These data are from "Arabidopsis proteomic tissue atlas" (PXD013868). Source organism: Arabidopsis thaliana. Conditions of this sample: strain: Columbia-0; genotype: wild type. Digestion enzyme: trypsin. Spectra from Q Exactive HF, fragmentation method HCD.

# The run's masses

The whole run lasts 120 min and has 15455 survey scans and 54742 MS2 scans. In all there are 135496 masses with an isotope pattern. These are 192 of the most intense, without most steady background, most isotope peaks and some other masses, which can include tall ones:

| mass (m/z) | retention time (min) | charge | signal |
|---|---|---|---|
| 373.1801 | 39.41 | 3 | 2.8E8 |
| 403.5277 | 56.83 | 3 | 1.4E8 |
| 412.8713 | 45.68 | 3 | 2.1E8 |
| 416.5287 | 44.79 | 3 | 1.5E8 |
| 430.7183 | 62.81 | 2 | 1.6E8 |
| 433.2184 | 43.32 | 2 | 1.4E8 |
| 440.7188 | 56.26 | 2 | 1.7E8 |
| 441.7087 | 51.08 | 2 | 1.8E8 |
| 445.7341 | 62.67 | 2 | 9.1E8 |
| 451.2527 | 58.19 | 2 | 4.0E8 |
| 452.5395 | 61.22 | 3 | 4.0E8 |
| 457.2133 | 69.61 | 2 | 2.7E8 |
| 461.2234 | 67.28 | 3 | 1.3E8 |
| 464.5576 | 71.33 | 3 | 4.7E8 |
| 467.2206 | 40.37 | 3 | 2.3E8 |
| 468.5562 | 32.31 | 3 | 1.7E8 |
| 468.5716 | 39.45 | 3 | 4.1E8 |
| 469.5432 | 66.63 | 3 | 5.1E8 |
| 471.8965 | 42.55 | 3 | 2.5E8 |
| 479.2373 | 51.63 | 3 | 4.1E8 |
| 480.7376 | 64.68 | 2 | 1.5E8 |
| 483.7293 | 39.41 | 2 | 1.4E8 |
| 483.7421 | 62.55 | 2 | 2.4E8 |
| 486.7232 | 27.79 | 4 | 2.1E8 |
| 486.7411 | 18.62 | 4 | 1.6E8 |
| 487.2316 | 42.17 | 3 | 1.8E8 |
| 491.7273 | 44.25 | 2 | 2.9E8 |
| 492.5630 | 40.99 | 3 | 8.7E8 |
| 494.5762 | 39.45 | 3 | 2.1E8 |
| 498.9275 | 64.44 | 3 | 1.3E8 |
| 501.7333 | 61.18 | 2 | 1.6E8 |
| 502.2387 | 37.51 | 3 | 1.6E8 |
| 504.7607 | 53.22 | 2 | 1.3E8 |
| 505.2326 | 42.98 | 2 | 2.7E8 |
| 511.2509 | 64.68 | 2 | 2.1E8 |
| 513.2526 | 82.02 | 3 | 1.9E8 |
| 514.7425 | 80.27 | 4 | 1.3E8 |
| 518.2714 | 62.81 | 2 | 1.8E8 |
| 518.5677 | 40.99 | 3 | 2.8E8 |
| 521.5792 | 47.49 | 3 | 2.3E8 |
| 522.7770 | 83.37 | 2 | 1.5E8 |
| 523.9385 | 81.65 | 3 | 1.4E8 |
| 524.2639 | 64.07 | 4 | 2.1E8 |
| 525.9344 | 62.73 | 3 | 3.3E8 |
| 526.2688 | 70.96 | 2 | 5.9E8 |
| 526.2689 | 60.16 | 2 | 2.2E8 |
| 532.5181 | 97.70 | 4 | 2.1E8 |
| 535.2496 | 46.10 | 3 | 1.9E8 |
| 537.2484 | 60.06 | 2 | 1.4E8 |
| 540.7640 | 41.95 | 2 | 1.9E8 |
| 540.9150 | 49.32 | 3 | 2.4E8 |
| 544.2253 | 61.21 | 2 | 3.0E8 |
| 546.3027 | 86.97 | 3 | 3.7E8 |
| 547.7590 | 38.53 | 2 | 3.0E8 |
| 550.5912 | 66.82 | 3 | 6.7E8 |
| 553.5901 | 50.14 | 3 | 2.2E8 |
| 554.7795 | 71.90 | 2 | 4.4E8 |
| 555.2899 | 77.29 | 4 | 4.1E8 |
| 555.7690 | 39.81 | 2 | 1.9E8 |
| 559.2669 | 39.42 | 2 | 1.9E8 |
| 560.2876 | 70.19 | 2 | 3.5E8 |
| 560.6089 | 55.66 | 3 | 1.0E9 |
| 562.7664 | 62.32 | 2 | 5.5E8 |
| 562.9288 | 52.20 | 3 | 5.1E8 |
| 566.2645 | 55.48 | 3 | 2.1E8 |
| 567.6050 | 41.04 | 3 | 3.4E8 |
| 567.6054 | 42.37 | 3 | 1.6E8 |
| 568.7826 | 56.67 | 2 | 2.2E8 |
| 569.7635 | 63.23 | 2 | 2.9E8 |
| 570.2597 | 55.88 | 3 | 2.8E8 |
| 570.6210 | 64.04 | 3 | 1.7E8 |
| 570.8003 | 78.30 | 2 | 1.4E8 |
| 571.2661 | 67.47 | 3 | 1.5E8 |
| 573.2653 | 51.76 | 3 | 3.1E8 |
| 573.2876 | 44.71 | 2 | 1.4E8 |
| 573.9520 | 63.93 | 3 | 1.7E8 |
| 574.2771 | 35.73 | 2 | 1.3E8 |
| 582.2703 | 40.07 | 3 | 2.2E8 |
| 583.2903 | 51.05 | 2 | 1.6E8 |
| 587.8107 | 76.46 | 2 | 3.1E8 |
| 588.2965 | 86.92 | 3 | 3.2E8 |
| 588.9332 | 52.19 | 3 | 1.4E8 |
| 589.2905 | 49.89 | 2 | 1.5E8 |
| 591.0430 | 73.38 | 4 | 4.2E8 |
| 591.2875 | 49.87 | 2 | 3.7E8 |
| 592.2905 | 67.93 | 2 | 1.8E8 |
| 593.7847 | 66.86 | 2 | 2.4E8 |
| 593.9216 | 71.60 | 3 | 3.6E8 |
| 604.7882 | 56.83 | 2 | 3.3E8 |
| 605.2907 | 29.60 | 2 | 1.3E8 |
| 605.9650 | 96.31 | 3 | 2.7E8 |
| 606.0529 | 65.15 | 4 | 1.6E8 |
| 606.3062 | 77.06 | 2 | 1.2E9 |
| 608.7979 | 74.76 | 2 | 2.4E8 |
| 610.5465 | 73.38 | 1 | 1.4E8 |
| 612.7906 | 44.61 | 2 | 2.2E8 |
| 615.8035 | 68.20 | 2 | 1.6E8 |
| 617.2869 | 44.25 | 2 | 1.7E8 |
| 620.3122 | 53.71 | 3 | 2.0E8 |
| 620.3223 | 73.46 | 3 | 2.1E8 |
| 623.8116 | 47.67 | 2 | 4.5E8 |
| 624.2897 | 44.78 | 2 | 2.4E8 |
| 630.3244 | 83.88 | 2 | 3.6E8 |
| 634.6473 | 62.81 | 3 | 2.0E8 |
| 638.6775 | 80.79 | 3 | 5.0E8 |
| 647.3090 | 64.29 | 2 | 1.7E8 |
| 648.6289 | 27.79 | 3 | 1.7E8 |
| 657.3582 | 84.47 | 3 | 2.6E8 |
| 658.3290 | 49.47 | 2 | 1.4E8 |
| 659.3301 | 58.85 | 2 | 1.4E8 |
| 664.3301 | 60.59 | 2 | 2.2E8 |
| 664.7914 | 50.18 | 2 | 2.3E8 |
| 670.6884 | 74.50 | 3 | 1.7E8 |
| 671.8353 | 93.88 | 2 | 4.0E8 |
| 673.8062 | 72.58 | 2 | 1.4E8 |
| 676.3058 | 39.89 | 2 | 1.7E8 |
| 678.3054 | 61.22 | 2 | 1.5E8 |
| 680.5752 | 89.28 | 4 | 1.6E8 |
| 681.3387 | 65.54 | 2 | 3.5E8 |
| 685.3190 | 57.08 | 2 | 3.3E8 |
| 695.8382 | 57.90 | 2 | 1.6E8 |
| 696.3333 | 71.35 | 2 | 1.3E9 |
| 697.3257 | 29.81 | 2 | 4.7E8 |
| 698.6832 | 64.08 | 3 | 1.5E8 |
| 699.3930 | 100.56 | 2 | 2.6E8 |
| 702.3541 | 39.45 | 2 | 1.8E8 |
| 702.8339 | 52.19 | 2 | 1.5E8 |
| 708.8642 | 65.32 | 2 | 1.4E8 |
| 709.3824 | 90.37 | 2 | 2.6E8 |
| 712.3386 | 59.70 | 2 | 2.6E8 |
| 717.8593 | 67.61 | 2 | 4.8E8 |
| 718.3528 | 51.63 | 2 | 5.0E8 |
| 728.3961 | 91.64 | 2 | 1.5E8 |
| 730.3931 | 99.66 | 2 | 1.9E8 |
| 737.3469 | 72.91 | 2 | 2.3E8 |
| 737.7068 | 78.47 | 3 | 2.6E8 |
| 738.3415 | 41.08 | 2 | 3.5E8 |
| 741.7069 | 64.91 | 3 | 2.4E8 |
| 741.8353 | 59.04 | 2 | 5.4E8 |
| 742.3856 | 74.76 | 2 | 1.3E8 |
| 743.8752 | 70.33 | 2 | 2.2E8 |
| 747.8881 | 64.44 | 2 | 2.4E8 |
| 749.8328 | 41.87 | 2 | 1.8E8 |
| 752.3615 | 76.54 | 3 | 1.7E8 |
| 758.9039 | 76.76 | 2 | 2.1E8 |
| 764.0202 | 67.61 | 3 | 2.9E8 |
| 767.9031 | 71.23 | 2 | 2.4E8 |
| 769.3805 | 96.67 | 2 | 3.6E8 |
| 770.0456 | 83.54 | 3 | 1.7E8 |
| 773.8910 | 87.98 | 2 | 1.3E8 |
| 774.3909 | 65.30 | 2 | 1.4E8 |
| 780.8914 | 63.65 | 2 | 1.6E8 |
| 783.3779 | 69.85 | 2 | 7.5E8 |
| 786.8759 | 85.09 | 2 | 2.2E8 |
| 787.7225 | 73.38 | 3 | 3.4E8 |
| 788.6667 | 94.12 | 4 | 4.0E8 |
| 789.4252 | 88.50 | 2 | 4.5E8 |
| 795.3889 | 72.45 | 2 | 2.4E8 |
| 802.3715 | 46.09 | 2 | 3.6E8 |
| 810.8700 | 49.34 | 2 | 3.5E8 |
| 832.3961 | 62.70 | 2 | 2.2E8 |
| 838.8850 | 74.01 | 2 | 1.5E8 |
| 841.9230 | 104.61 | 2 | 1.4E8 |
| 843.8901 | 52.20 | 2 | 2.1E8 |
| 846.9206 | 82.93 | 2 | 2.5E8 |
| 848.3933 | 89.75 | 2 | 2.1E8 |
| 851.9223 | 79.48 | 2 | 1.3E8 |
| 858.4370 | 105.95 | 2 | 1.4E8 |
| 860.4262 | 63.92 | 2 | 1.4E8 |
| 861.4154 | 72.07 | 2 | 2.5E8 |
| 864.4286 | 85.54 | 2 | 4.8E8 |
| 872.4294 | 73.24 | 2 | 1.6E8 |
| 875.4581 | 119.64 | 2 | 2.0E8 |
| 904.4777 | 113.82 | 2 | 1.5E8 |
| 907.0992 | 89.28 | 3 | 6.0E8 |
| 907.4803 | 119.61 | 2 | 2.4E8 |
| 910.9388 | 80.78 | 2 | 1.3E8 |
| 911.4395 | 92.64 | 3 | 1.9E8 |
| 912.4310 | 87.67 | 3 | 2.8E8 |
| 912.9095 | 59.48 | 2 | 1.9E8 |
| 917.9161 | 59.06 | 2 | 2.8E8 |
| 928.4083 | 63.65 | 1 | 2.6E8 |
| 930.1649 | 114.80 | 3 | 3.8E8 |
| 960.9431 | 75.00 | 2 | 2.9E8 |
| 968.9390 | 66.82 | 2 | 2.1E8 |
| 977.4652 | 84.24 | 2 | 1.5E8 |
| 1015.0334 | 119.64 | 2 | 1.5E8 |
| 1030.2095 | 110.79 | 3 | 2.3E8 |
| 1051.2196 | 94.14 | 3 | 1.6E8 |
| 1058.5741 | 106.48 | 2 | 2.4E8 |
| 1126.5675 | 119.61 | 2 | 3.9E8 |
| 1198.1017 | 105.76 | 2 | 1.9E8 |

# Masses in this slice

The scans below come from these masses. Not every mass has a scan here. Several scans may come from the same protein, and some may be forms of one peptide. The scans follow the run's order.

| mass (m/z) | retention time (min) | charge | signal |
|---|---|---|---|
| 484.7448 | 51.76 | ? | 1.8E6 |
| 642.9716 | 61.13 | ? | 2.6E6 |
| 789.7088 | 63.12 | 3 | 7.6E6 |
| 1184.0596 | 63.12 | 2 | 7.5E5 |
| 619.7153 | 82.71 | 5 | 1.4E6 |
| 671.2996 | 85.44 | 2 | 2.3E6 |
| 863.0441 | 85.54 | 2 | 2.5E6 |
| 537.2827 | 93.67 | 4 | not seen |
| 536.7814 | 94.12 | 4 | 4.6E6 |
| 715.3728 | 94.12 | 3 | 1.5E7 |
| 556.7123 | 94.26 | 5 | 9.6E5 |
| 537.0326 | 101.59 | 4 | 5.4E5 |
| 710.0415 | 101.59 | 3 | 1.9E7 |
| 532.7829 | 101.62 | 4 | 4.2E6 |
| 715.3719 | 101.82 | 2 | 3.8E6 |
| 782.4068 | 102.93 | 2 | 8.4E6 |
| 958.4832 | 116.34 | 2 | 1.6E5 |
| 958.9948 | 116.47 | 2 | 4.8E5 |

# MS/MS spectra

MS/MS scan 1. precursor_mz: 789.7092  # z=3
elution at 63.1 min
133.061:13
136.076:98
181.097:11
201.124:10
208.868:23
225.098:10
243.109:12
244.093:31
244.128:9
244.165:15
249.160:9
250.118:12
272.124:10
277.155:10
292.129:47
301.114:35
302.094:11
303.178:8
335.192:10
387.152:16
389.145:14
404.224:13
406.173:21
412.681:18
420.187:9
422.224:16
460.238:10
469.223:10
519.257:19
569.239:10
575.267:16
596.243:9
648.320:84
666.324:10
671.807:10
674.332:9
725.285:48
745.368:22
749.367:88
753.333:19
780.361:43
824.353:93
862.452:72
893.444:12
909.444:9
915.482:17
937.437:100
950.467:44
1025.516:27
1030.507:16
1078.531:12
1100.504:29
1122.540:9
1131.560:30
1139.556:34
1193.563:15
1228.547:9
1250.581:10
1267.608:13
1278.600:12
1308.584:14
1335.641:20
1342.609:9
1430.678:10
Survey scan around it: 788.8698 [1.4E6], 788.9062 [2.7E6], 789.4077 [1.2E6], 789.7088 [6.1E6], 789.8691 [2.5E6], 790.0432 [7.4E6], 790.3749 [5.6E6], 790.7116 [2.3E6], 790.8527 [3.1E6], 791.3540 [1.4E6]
Fragment ions: 335.192 y3 +STK; 422.224 y4 +S; 648.320 y6 +PE; 749.367 y7 +T; 862.452 y8 +I; 1025.516 y9 +Y; 1139.556 y10 +N; 1267.608 y11 +Q; 1430.678 y12 +Y; 950.467 y16++; 225.098 b2 +HS; 596.243 b5 +QDQ; 725.285 b6 +E; 824.353 b7 +V; 412.681 b7++; 937.437 b8 +I; 469.223 b8++; 1100.504 b9 +Y; 1342.609 b11 +QN; 671.807 b11++; 753.333 b12++ +Y; 1122.540 y10-NH3; 1250.581 y11-NH3; 909.444 a8; 243.109 int. QN; 244.093 int. QD; 249.160 int. IY-CO; 277.155 int. IY; 292.129 int. YQ; 406.173 int. YQN; 519.257 int. IYQN; 569.239 int. YQNY; 136.076 immonium Y
Rank 1: HSQDQEVIYQNYITPESSTK (confident)
Source protein: Calcineurin-like metallo-phosphoesterase superfamily protein (At1g53710, A8MQN4)

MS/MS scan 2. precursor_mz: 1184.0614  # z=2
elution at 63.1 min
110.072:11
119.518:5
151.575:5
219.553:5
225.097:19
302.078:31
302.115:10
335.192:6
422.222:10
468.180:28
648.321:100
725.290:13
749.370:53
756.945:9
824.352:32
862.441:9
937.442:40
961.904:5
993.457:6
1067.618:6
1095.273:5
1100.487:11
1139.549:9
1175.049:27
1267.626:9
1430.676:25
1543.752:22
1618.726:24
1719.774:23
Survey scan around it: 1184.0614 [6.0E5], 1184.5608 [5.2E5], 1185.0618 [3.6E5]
Same neutral mass as scan 1, in a different charge state and at about the same time. The peaks in common include that scan's y3, y4, y6, y7, y8, y10, y11 and y12.
Fragment ions: 335.192 y3 +STK; 422.222 y4 +S; 648.321 y6 +PE; 749.370 y7 +T; 862.441 y8 +I; 1139.549 y10 +NY; 1267.626 y11 +Q; 1430.676 y12 +Y; 1543.752 y13 +I; 225.097 b2 +HS; 468.180 b4 +QD; 725.290 b6 +QE; 824.352 b7 +V; 937.442 b8 +I; 1100.487 b9 +Y; 1618.726 b13; 1719.774 b14 +T; 1175.049 precursor-H2O++; 110.072 immonium H
Rank 1: HSQDQEVIYQNYITPESSTK (confident)
Source protein: Calcineurin-like metallo-phosphoesterase superfamily protein (At1g53710, A8MQN4)

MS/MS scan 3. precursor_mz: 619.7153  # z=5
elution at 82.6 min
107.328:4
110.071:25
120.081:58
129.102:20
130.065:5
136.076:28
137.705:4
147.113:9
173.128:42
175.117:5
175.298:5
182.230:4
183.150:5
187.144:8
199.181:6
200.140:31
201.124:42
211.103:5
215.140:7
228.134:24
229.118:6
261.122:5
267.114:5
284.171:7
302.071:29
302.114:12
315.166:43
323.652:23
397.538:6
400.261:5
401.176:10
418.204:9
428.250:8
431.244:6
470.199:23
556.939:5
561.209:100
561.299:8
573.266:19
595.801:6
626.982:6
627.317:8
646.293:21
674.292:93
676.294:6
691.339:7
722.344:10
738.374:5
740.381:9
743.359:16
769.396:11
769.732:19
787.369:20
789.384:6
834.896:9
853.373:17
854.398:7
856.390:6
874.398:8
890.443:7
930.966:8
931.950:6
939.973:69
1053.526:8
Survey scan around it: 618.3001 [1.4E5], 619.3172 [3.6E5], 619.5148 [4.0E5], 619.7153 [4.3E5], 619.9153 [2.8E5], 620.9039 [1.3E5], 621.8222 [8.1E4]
Fragment ions: 147.113 y1 +K; 284.171 y2 +H; 431.244 y3 +F; 834.896 y14++; 556.939 y14+++; 939.973 y16++ +PL; 626.982 y16+++; 1053.526 y18++ +NI; 740.381 y19+++ +L; 769.396 y20+++ +S; 401.176 b3 +RED; 561.209 b4 +C[Carbamidomethyl]; 674.292 b5 +I; 787.369 b6 +L; 874.398 b7 +S; 129.102 y1-H2O; 930.966 y16-H2O++; 856.390 b7-H2O; 646.293 a5; 173.128 int. LS-CO; 200.140 int. LN-CO; 201.124 int. LS; 228.134 int. LN; 315.166 int. SLN; 428.250 int. LSLN; 110.071 immonium H; 120.081 immonium F; 627.317 y16+++ M+1; 769.732 y20+++ M+1
Rank 1: REDC[Carbamidomethyl]ILSLNIPLHEATNKDELEAFHK at M+2 (fairly confident); alternatively REDC[Carbamidomethyl]ILSLN[Deamidated]IPLHEATNKDELEAFHK at M+1 (doubtful)
Source protein: Ubiquitin carboxyl-terminal hydrolase 14 (UBP14, Q8L6Y1)

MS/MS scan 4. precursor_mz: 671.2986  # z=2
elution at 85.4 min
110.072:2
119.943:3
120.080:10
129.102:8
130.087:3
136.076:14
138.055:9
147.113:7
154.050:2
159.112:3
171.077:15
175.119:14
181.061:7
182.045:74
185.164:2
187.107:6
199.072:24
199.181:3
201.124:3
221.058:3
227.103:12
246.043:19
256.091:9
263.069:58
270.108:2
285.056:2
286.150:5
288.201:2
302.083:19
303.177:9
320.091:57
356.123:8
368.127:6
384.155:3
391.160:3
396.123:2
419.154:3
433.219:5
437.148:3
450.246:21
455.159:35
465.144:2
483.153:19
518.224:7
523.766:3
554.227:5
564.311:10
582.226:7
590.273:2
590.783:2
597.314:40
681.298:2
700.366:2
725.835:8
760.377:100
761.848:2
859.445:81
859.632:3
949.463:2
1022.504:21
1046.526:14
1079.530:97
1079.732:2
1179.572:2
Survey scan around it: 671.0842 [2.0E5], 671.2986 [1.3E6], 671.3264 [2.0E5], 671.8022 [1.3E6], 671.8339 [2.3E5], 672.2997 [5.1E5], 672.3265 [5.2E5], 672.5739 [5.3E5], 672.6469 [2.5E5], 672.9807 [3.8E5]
Fragment ions: 175.119 y1 +R; 303.177 y2 +Q; 450.246 y3 +F; 597.314 y4 +F; 760.377 y5 +Y; 859.445 y6 +V; 1022.504 y7 +Y; 1079.530 y8 +G; 263.069 b2 +DM[Oxidation]; 320.091 b3 +G; 483.153 b4 +Y; 582.226 b5 +V; 286.150 y2-NH3; 433.219 y3-NH3; 199.072 b2-CH4SO; 256.091 b3-CH4SO; 302.083 b3-H2O; 419.154 b4-CH4SO; 465.144 b4-H2O; 518.224 b5-CH4SO; 455.159 a4; 554.227 a5; 368.127 int. M[Oxidation]GY; 120.080 immonium F; 136.076 immonium Y
Rank 1: DM[Oxidation]GYVYFFQR (confident)
Source protein: Ubiquitin carboxyl-terminal hydrolase 14 (UBP14, Q8L6Y1)

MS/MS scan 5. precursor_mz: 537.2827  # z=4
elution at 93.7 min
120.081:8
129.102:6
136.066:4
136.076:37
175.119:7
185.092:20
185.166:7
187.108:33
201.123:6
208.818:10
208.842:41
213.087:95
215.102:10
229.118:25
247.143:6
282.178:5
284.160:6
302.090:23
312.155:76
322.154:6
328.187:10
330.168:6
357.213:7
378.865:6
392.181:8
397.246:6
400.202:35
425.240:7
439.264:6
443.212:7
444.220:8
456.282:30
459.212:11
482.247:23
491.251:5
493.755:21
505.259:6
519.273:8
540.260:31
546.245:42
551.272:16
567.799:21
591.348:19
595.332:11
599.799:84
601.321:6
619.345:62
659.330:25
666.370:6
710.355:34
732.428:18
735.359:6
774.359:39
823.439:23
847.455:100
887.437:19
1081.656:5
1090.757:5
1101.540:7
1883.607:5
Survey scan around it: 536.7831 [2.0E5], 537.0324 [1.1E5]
Fragment ions: 175.119 y1 +R; 322.154 y2 +M[Oxidation]; 459.212 y3 +H; 546.245 y4 +S; 659.330 y5 +I; 330.168 y5++; 774.359 y6 +D; 887.437 y7 +I; 444.220 y7++; 493.755 y8++ +V; 1101.540 y9 +D; 551.272 y9++; 599.799 y10++ +P; 400.202 y10+++; 357.213 b3 +KLD; 456.282 b4 +V; 619.345 b5 +Y; 732.428 b6 +I; 847.455 b7 +D; 482.247 y4-CH4SO; 595.332 y5-CH4SO; 710.355 y6-CH4SO; 823.439 y7-CH4SO; 519.273 y9-CH4SO++; 567.799 y10-CH4SO++; 591.348 a5; 185.092 int. PD-CO; 187.108 int. DV-CO; 201.123 int. IS; 213.087 int. PD; 215.102 int. DV; 229.118 int. LD; 312.155 int. DVP; 328.187 int. LDV; 392.181 int. YID; 425.240 int. IDVP; 443.212 int. DVID; 491.251 int. LDVY; 136.076 immonium Y
Rank 1: KLDVYIDVPDVIDISHM[Oxidation]R at M+2 (confident)
Source protein: Ubiquitin carboxyl-terminal hydrolase 14 (UBP14, Q8L6Y1)

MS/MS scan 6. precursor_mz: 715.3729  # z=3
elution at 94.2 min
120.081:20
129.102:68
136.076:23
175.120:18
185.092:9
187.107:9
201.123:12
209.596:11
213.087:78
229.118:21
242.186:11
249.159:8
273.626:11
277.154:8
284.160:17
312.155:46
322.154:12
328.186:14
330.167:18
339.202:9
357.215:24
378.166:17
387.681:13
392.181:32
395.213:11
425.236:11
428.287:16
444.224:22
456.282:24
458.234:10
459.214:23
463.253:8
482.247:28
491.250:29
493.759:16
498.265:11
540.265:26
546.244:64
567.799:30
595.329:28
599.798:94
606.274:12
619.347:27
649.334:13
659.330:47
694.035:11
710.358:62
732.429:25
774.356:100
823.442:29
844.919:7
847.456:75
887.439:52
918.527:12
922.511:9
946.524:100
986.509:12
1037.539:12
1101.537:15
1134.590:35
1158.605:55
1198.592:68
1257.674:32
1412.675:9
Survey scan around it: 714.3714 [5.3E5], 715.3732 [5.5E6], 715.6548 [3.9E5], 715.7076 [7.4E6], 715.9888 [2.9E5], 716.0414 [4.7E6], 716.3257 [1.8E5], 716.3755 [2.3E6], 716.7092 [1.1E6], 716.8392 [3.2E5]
Fragment ions: 175.120 y1 +R; 322.154 y2 +M[Oxidation]; 459.214 y3 +H; 546.244 y4 +S; 273.626 y4++; 659.330 y5 +I; 330.167 y5++; 774.356 y6 +D; 387.681 y6++; 887.439 y7 +I; 444.224 y7++; 986.509 y8 +V; 493.759 y8++; 1101.537 y9 +D; 1198.592 y10 +P; 599.798 y10++; 649.334 y11++ +V; 1412.675 y12 +D; 844.919 y14++ +YI; 242.186 b2 +KL; 357.215 b3 +D; 456.282 b4 +V; 619.347 b5 +Y; 732.429 b6 +I; 847.456 b7 +D; 946.524 b8 +V; 1158.605 b10 +PD; 1257.674 b11 +V; 395.213 y3-CH4SO; 482.247 y4-CH4SO; 595.329 y5-CH4SO; 710.358 y6-CH4SO; 823.442 y7-CH4SO; 922.511 y8-CH4SO; 1037.539 y9-CH4SO; 1134.590 y10-CH4SO; 567.799 y10-CH4SO++; 339.202 b3-H2O; 428.287 a4; 918.527 a8; 185.092 int. PD-CO; 201.123 int. IS; 213.087 int. PD; 229.118 int. LD; 249.159 int. YI-CO; 277.154 int. YI; 312.155 int. DVP; 328.186 int. LDV; 378.166 int. DVY; 392.181 int. YID; 425.236 int. IDVP; 491.250 int. LDVY; 540.265 int. PDVID; 136.076 immonium Y
Rank 1: KLDVYIDVPDVIDISHM[Oxidation]R (confident)
Source protein: Ubiquitin carboxyl-terminal hydrolase 14 (UBP14, Q8L6Y1)

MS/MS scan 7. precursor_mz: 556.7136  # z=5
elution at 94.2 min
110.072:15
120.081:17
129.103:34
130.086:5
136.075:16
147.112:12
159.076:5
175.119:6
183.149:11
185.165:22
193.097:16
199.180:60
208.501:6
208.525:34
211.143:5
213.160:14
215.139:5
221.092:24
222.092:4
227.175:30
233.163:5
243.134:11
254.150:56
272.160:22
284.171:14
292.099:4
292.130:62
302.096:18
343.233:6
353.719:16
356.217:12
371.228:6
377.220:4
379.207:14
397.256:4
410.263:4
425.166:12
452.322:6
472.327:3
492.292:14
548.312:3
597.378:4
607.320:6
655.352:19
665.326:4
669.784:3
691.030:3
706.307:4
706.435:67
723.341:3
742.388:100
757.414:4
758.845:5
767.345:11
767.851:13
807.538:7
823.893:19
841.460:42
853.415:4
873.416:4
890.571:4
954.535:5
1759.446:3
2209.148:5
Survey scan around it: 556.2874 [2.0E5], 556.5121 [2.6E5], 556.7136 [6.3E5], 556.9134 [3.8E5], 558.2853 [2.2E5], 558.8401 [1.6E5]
Fragment ions: 147.112 y1 +K; 284.171 y2 +H; 397.256 y3 +I; 597.378 y5 +TV; 757.414 y6 +C[Carbamidomethyl]; 379.207 y6++; 767.345 y13++; 823.893 y14++ +L; 873.416 y15++ +V; 227.175 b2 +LL; 356.217 b3 +E; 807.538 b7; 129.103 y1-H2O; 130.086 y1-NH3; 758.845 y13-NH3++; 199.180 a2; 452.322 int. LIKP; 110.072 immonium H; 767.851 y13++ M+1
Rank 1: LLELIKPILVLSGHDHDQC[Carbamidomethyl]TVIHK at M+1 (fairly confident)
Source protein: Calcineurin-like metallo-phosphoesterase superfamily protein (At1g53710, A8MQN4)

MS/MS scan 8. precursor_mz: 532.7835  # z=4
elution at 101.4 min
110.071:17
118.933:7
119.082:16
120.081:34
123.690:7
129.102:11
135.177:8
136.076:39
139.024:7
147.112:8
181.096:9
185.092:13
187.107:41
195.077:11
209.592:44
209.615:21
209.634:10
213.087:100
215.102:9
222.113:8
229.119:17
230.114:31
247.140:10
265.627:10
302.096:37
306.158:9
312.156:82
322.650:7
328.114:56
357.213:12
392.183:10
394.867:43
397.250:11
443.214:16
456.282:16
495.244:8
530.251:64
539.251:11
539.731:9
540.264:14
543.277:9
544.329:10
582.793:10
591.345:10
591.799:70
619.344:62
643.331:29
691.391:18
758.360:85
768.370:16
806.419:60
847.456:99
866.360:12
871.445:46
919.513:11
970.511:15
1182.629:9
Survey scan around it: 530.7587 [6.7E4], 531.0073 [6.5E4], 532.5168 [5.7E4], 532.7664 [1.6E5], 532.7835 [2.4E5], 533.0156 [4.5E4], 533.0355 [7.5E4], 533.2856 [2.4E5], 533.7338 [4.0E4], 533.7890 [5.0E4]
Compared with scan 6, this peptide measures about 15.99 Da lighter. The peaks in common include scan 6's b3, b4, b5 and b7. Shifted by that mass, divided by the ion's charge: scan 6's y2 to 306.158, y3 to 443.214, y4 to 530.251, y4++ to 265.627, y5 to 643.331.
Fragment ions: 306.158 y2 +MR; 443.214 y3 +H; 222.113 y3++; 530.251 y4 +S; 265.627 y4++; 643.331 y5 +I; 758.360 y6 +D; 871.445 y7 +I; 970.511 y8 +V; 543.277 y9++ +D; 591.799 y10++ +P; 394.867 y10+++; 357.213 b3 +KLD; 456.282 b4 +V; 619.344 b5 +Y; 847.456 b7 +ID; 582.793 y10-H2O++; 591.345 a5; 185.092 int. PD-CO; 187.107 int. DV-CO; 213.087 int. PD; 215.102 int. DV; 229.119 int. LD; 312.156 int. DVP; 392.183 int. YID; 540.264 int. PDVID; 110.071 immonium H; 136.076 immonium Y
Rank 1: KLDVYIDVPDVIDISHMR (confident)
Source protein: Ubiquitin carboxyl-terminal hydrolase 14 (UBP14, Q8L6Y1)

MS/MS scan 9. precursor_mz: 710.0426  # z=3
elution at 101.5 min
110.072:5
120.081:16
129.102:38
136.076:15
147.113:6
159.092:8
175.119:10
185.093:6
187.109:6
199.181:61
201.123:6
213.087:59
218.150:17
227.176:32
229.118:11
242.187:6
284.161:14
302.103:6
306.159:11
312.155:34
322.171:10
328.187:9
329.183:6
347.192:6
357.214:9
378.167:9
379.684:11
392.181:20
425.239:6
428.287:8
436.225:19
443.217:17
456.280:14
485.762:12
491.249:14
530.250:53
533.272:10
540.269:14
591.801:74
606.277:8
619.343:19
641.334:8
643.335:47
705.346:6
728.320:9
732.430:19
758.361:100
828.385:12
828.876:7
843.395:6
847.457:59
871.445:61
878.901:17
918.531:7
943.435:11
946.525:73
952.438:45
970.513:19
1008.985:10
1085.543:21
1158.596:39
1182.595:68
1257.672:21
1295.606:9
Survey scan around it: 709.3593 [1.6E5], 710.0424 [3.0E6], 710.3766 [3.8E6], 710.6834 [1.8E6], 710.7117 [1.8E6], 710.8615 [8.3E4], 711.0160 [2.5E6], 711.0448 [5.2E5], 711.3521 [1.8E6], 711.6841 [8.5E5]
The same neutral mass as scan 8, at another charge and at about the same time. Recurring here: scan 8's y2, y3, y4, y5, y6, y7, y8 and y10++.
Fragment ions: 175.119 y1 +R; 306.159 y2 +M; 443.217 y3 +H; 530.250 y4 +S; 643.335 y5 +I; 322.171 y5++; 758.361 y6 +D; 379.684 y6++; 871.445 y7 +I; 436.225 y7++; 970.513 y8 +V; 485.762 y8++; 1085.543 y9 +D; 1182.595 y10 +P; 591.801 y10++; 641.334 y11++ +V; 242.187 b2 +KL; 357.214 b3 +D; 456.280 b4 +V; 619.343 b5 +Y; 732.430 b6 +I; 847.457 b7 +D; 946.525 b8 +V; 1158.596 b10 +PD; 1257.672 b11 +V; 428.287 a4; 918.531 a8; 185.093 int. PD-CO; 201.123 int. IS; 213.087 int. PD; 229.118 int. LD; 312.155 int. DVP; 328.187 int. LDV; 378.167 int. DVY; 392.181 int. YID; 425.239 int. IDVP; 491.249 int. LDVY; 540.269 int. PDVID; 110.072 immonium H; 136.076 immonium Y
Rank 1: KLDVYIDVPDVIDISHMR (confident)
Source protein: Ubiquitin carboxyl-terminal hydrolase 14 (UBP14, Q8L6Y1)

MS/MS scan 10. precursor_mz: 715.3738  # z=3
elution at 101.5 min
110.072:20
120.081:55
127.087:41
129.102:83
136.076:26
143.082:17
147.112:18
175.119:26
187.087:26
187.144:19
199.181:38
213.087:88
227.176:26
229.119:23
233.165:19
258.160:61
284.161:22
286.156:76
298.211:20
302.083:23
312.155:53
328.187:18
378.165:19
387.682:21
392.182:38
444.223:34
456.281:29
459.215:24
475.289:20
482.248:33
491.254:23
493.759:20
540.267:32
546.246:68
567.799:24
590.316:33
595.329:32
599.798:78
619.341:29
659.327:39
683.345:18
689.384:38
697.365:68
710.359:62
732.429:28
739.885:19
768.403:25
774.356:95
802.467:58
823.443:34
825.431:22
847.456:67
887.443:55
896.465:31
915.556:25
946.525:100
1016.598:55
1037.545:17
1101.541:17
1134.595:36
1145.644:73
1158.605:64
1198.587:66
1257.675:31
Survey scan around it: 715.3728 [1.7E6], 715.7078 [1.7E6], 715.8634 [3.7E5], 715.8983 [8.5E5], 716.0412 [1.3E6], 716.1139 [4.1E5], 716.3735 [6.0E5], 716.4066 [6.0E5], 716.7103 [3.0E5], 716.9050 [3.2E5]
The same precursor as scan 6, but 7 min later. The peaks in common include that scan's y6, y6++, y7, y7++, y8++, y9, y10 and y10++.
Fragment ions: 175.119 y1 +R; 459.215 y3 +HM[Oxidation]; 546.246 y4 +S; 659.327 y5 +I; 774.356 y6 +D; 387.682 y6++; 887.443 y7 +I; 444.223 y7++; 493.759 y8++ +V; 1101.541 y9 +D; 1198.587 y10 +P; 599.798 y10++; 456.281 b4; 619.341 b5 +Y; 732.429 b6 +I; 847.456 b7 +D; 946.525 b8 +V; 1158.605 b10 +PD; 1257.675 b11 +V; 482.248 y4-CH4SO; 595.329 y5-CH4SO; 710.359 y6-CH4SO; 823.443 y7-CH4SO; 1134.595 y10-CH4SO; 567.799 y10-CH4SO++; 312.155 int. DVP; 328.187 int. LDV; 378.165 int. DVY; 392.182 int. YID; 491.254 int. LDVY; 540.267 int. PDVID; 110.072 immonium H; 136.076 immonium Y
Rank 1: KLDVYIDVPDVIDISHM[Oxidation]R (confident)
Source protein: Ubiquitin carboxyl-terminal hydrolase 14 (UBP14, Q8L6Y1)

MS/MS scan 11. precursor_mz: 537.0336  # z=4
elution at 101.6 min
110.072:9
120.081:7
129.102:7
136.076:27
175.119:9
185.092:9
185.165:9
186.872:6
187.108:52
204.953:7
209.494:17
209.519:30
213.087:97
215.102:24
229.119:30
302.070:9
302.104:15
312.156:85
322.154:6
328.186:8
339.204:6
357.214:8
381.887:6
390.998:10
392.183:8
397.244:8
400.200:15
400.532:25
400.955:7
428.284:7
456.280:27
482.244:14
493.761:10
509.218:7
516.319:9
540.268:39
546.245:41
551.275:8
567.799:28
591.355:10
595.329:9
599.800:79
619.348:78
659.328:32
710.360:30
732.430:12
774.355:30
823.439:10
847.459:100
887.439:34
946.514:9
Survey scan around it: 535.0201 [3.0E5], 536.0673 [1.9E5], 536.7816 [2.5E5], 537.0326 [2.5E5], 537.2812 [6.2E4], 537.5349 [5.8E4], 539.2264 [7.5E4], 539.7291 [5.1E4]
Fragment ions: 175.119 y1 +R; 322.154 y2 +M[Oxidation]; 546.245 y4 +SH; 659.328 y5 +I; 774.355 y6 +D; 887.439 y7 +I; 493.761 y8++ +V; 551.275 y9++ +D; 599.800 y10++ +P; 400.200 y10+++; 357.214 b3 +KLD; 456.280 b4 +V; 619.348 b5 +Y; 732.430 b6 +I; 847.459 b7 +D; 946.514 b8 +V; 482.244 y4-CH4SO; 595.329 y5-CH4SO; 710.360 y6-CH4SO; 823.439 y7-CH4SO; 567.799 y10-CH4SO++; 339.204 b3-H2O; 428.284 a4; 185.092 int. PD-CO; 187.108 int. DV-CO; 213.087 int. PD; 215.102 int. DV; 229.119 int. LD; 312.156 int. DVP; 328.186 int. LDV; 392.183 int. YID; 540.268 int. PDVID; 110.072 immonium H; 136.076 immonium Y; 400.532 y10+++ M+1
Rank 1: KLDVYIDVPDVIDISHM[Oxidation]R at M+1 (confident)
Source protein: Ubiquitin carboxyl-terminal hydrolase 14 (UBP14, Q8L6Y1)

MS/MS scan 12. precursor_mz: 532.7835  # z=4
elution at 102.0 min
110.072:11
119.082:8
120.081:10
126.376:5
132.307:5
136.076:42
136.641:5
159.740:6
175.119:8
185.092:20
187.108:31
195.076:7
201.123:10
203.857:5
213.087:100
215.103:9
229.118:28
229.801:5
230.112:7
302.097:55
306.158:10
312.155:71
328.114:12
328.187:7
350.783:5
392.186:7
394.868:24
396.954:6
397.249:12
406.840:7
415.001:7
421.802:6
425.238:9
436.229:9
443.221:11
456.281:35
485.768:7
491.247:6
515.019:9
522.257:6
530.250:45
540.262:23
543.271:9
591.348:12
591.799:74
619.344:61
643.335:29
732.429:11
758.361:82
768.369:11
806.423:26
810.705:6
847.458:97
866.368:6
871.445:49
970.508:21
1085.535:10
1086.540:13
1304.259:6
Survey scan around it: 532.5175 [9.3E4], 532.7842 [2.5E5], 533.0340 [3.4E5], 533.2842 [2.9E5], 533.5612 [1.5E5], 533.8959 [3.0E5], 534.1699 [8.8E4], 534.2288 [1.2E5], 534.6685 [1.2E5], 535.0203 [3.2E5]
The same precursor as scan 8. Shared peaks include that scan's y4, y5, y6, y7, y8, y9++, y10++ and y10+++.
Fragment ions: 175.119 y1 +R; 306.158 y2 +M; 443.221 y3 +H; 530.250 y4 +S; 643.335 y5 +I; 758.361 y6 +D; 871.445 y7 +I; 436.229 y7++; 970.508 y8 +V; 485.768 y8++; 1085.535 y9 +D; 543.271 y9++; 591.799 y10++ +P; 394.868 y10+++; 456.281 b4; 619.344 b5 +Y; 732.429 b6 +I; 847.458 b7 +D; 591.348 a5; 185.092 int. PD-CO; 187.108 int. DV-CO; 201.123 int. IS; 213.087 int. PD; 215.103 int. DV; 229.118 int. LD; 312.155 int. DVP; 328.187 int. LDV; 425.238 int. IDVP; 491.247 int. LDVY; 540.262 int. PDVID; 110.072 immonium H; 136.076 immonium Y; 1086.540 y9 M+1
Rank 1: KLDVYIDVPDVIDISHMR (confident)
Source protein: Ubiquitin carboxyl-terminal hydrolase 14 (UBP14, Q8L6Y1)

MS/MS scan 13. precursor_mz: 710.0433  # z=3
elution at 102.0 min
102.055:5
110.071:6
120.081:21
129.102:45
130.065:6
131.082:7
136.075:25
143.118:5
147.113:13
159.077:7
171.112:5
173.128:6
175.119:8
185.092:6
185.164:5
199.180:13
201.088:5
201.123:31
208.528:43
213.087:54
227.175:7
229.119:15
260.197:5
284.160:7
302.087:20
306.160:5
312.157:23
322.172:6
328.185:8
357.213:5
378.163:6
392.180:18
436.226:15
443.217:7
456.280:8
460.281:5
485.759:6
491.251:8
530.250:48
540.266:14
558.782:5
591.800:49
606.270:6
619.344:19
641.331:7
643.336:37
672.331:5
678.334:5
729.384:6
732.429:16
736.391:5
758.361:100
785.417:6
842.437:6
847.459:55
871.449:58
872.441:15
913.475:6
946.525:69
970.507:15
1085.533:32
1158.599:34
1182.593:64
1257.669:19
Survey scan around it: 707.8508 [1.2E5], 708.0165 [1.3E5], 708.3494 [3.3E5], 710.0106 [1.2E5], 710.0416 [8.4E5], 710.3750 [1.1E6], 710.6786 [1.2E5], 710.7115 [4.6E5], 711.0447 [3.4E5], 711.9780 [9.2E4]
The same precursor as scan 9. Shared peaks include that scan's y7, y7++, y8, y8++, y9, y10, y10++ and y11++.
Fragment ions: 175.119 y1 +R; 306.160 y2 +M; 443.217 y3 +H; 530.250 y4 +S; 643.336 y5 +I; 322.172 y5++; 758.361 y6 +D; 871.449 y7 +I; 436.226 y7++; 970.507 y8 +V; 485.759 y8++; 1085.533 y9 +D; 1182.593 y10 +P; 591.800 y10++; 641.331 y11++ +V; 357.213 b3 +KLD; 456.280 b4 +V; 619.344 b5 +Y; 732.429 b6 +I; 847.459 b7 +D; 946.525 b8 +V; 1158.599 b10 +PD; 1257.669 b11 +V; 173.128 int. IS-CO; 185.092 int. PD-CO; 201.123 int. IS; 213.087 int. PD; 229.119 int. LD; 312.157 int. DVP; 328.185 int. LDV; 378.163 int. DVY; 392.180 int. YID; 491.251 int. LDVY; 540.266 int. PDVID; 110.071 immonium H; 136.075 immonium Y
Rank 1: KLDVYIDVPDVIDISHMR (confident)
Source protein: Ubiquitin carboxyl-terminal hydrolase 14 (UBP14, Q8L6Y1)

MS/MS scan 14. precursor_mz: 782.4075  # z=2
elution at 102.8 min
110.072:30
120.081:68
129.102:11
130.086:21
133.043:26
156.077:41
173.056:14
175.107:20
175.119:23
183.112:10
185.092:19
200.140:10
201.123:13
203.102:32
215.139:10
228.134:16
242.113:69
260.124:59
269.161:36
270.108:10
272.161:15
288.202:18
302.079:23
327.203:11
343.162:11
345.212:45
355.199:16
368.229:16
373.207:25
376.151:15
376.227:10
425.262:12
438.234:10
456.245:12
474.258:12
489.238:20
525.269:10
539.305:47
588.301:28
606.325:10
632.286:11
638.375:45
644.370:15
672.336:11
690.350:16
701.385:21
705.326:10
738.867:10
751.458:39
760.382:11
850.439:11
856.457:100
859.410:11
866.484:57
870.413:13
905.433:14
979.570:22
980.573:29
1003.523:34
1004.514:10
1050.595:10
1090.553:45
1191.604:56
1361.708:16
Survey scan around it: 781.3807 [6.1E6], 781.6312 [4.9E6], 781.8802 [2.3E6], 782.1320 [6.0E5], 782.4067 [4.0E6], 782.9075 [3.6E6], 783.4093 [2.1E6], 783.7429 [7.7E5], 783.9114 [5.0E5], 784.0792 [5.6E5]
Fragment ions: 156.077 y1 +H; 269.161 y2 +L; 368.229 y3 +V; 644.370 y5 +YL; 856.457 y7 +PD; 1003.523 y8 +F; 1090.553 y9 +S; 1191.604 y10 +T; 1361.708 y12 +GL; 203.102 b2 +TT; 260.124 b3 +G; 373.207 b4 +L; 474.258 b5 +T; 185.092 b2-H2O; 242.113 b3-H2O; 355.199 b4-H2O; 456.245 b5-H2O; 690.350 b7-H2O; 175.107 a2; 345.212 a4; 215.139 int. LT; 272.161 int. TGL; 376.151 int. PDY; 489.238 int. PDYL; 588.301 int. PDYLV; 701.385 int. PDYLVL; 110.072 immonium H; 120.081 immonium F
Rank 1: TTGLTSFPDYLVLH (confident)
Source protein: Ubiquitin carboxyl-terminal hydrolase 14 (UBP14, Q8L6Y1)

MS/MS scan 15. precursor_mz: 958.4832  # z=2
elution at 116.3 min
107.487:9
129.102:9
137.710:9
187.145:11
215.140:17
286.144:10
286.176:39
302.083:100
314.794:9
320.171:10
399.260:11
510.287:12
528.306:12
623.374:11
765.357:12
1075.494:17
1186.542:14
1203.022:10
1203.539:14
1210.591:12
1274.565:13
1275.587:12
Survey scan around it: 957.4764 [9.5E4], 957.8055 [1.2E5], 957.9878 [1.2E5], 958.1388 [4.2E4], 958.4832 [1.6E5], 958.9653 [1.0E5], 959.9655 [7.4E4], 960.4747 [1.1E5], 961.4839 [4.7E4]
Fragment ions: 765.357 y6; 1075.494 y8 +FY; 1203.539 y9 +Q; 1274.565 y10 +A; 215.140 b2 +TL; 286.176 b3 +A; 399.260 b4 +L; 528.306 b5 +E; 1186.542 y9-NH3; 1210.591 y10-CH4SO; 510.287 b5-H2O; 623.374 b6-H2O; 187.145 a2
Rank 1: TLALELAQFYTDINM[Oxidation]R at M+1 (confident)
Source protein: Calcineurin-like metallo-phosphoesterase superfamily protein (At1g53710, A8MQN4)

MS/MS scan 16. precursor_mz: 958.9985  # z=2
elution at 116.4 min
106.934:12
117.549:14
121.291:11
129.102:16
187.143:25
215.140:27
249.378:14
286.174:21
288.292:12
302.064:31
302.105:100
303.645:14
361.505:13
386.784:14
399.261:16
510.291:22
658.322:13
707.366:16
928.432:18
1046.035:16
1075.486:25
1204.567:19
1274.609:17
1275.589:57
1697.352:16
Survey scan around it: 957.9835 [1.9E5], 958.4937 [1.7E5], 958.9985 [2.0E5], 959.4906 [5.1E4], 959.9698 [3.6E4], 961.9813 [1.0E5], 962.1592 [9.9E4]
Fragment ions: 928.432 y7; 1075.486 y8 +F; 215.140 b2 +TL; 286.174 b3 +A; 399.261 b4 +L; 510.291 b5-H2O; 187.143 a2
Rank 1: TLALELAQFYTDINM[Oxidation]R at M+2 (tentative); alternatively TLALELAQ[Deamidated]FYTDINM[Oxidation]R at M+1 (doubtful)
Source protein: Calcineurin-like metallo-phosphoesterase superfamily protein (At1g53710, A8MQN4), if the peptide is right

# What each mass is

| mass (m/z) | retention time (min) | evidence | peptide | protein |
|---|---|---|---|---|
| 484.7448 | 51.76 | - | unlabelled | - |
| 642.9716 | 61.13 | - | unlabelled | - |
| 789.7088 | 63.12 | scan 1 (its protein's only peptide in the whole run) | HSQDQEVIYQNYITPESSTK | Calcineurin-like metallo-phosphoesterase superfamily protein (A8MQN4) (rests on one peptide) |
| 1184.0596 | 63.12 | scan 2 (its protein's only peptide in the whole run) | HSQDQEVIYQNYITPESSTK | Calcineurin-like metallo-phosphoesterase superfamily protein (A8MQN4) (rests on one peptide) |
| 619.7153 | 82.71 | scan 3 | REDC[Carbamidomethyl]ILSLNIPLHEATNKDELEAFHK at M+2 | UBP14 |
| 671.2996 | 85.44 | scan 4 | DM[Oxidation]GYVYFFQR | UBP14 |
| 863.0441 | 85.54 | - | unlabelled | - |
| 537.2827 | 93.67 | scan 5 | KLDVYIDVPDVIDISHM[Oxidation]R at M+2 | UBP14 |
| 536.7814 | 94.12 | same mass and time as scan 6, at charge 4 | KLDVYIDVPDVIDISHM[Oxidation]R | UBP14 |
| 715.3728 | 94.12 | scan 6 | KLDVYIDVPDVIDISHM[Oxidation]R | UBP14 |
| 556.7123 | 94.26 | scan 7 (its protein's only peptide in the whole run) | LLELIKPILVLSGHDHDQC[Carbamidomethyl]TVIHK at M+1 | Calcineurin-like metallo-phosphoesterase superfamily protein (A8MQN4) (rests on one peptide) |
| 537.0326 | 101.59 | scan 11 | KLDVYIDVPDVIDISHM[Oxidation]R at M+1 | UBP14 |
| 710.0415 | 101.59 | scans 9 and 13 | KLDVYIDVPDVIDISHMR | UBP14 |
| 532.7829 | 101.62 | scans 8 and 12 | KLDVYIDVPDVIDISHMR | UBP14 |
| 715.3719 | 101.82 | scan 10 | KLDVYIDVPDVIDISHM[Oxidation]R | UBP14 |
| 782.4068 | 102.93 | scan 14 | TTGLTSFPDYLVLH | UBP14 |
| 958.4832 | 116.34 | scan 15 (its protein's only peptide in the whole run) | TLALELAQFYTDINM[Oxidation]R at M+1 | Calcineurin-like metallo-phosphoesterase superfamily protein (A8MQN4) (rests on one peptide) |
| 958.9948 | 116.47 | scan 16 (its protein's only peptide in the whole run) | TLALELAQFYTDINM[Oxidation]R at M+2 (uncertain) | Calcineurin-like metallo-phosphoesterase superfamily protein (A8MQN4), if the peptide is right (rests on one peptide) |

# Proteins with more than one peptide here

- Scans 1, 2, 7 and 15: 3 peptides of Calcineurin-like metallo-phosphoesterase superfamily protein (At1g53710, A8MQN4). These scans cover residues 74-89 and 257-300 of its 528 residues. Scan 16 may belong here too.
- Scans 3, 4, 5, 6, 8, 9, 10, 11, 12, 13 and 14: 4 peptides of Ubiquitin carboxyl-terminal hydrolase 14 (UBP14, Q8L6Y1). These scans cover residues 463-488, 543-556, 570-587 and 786-795 of its 797 residues.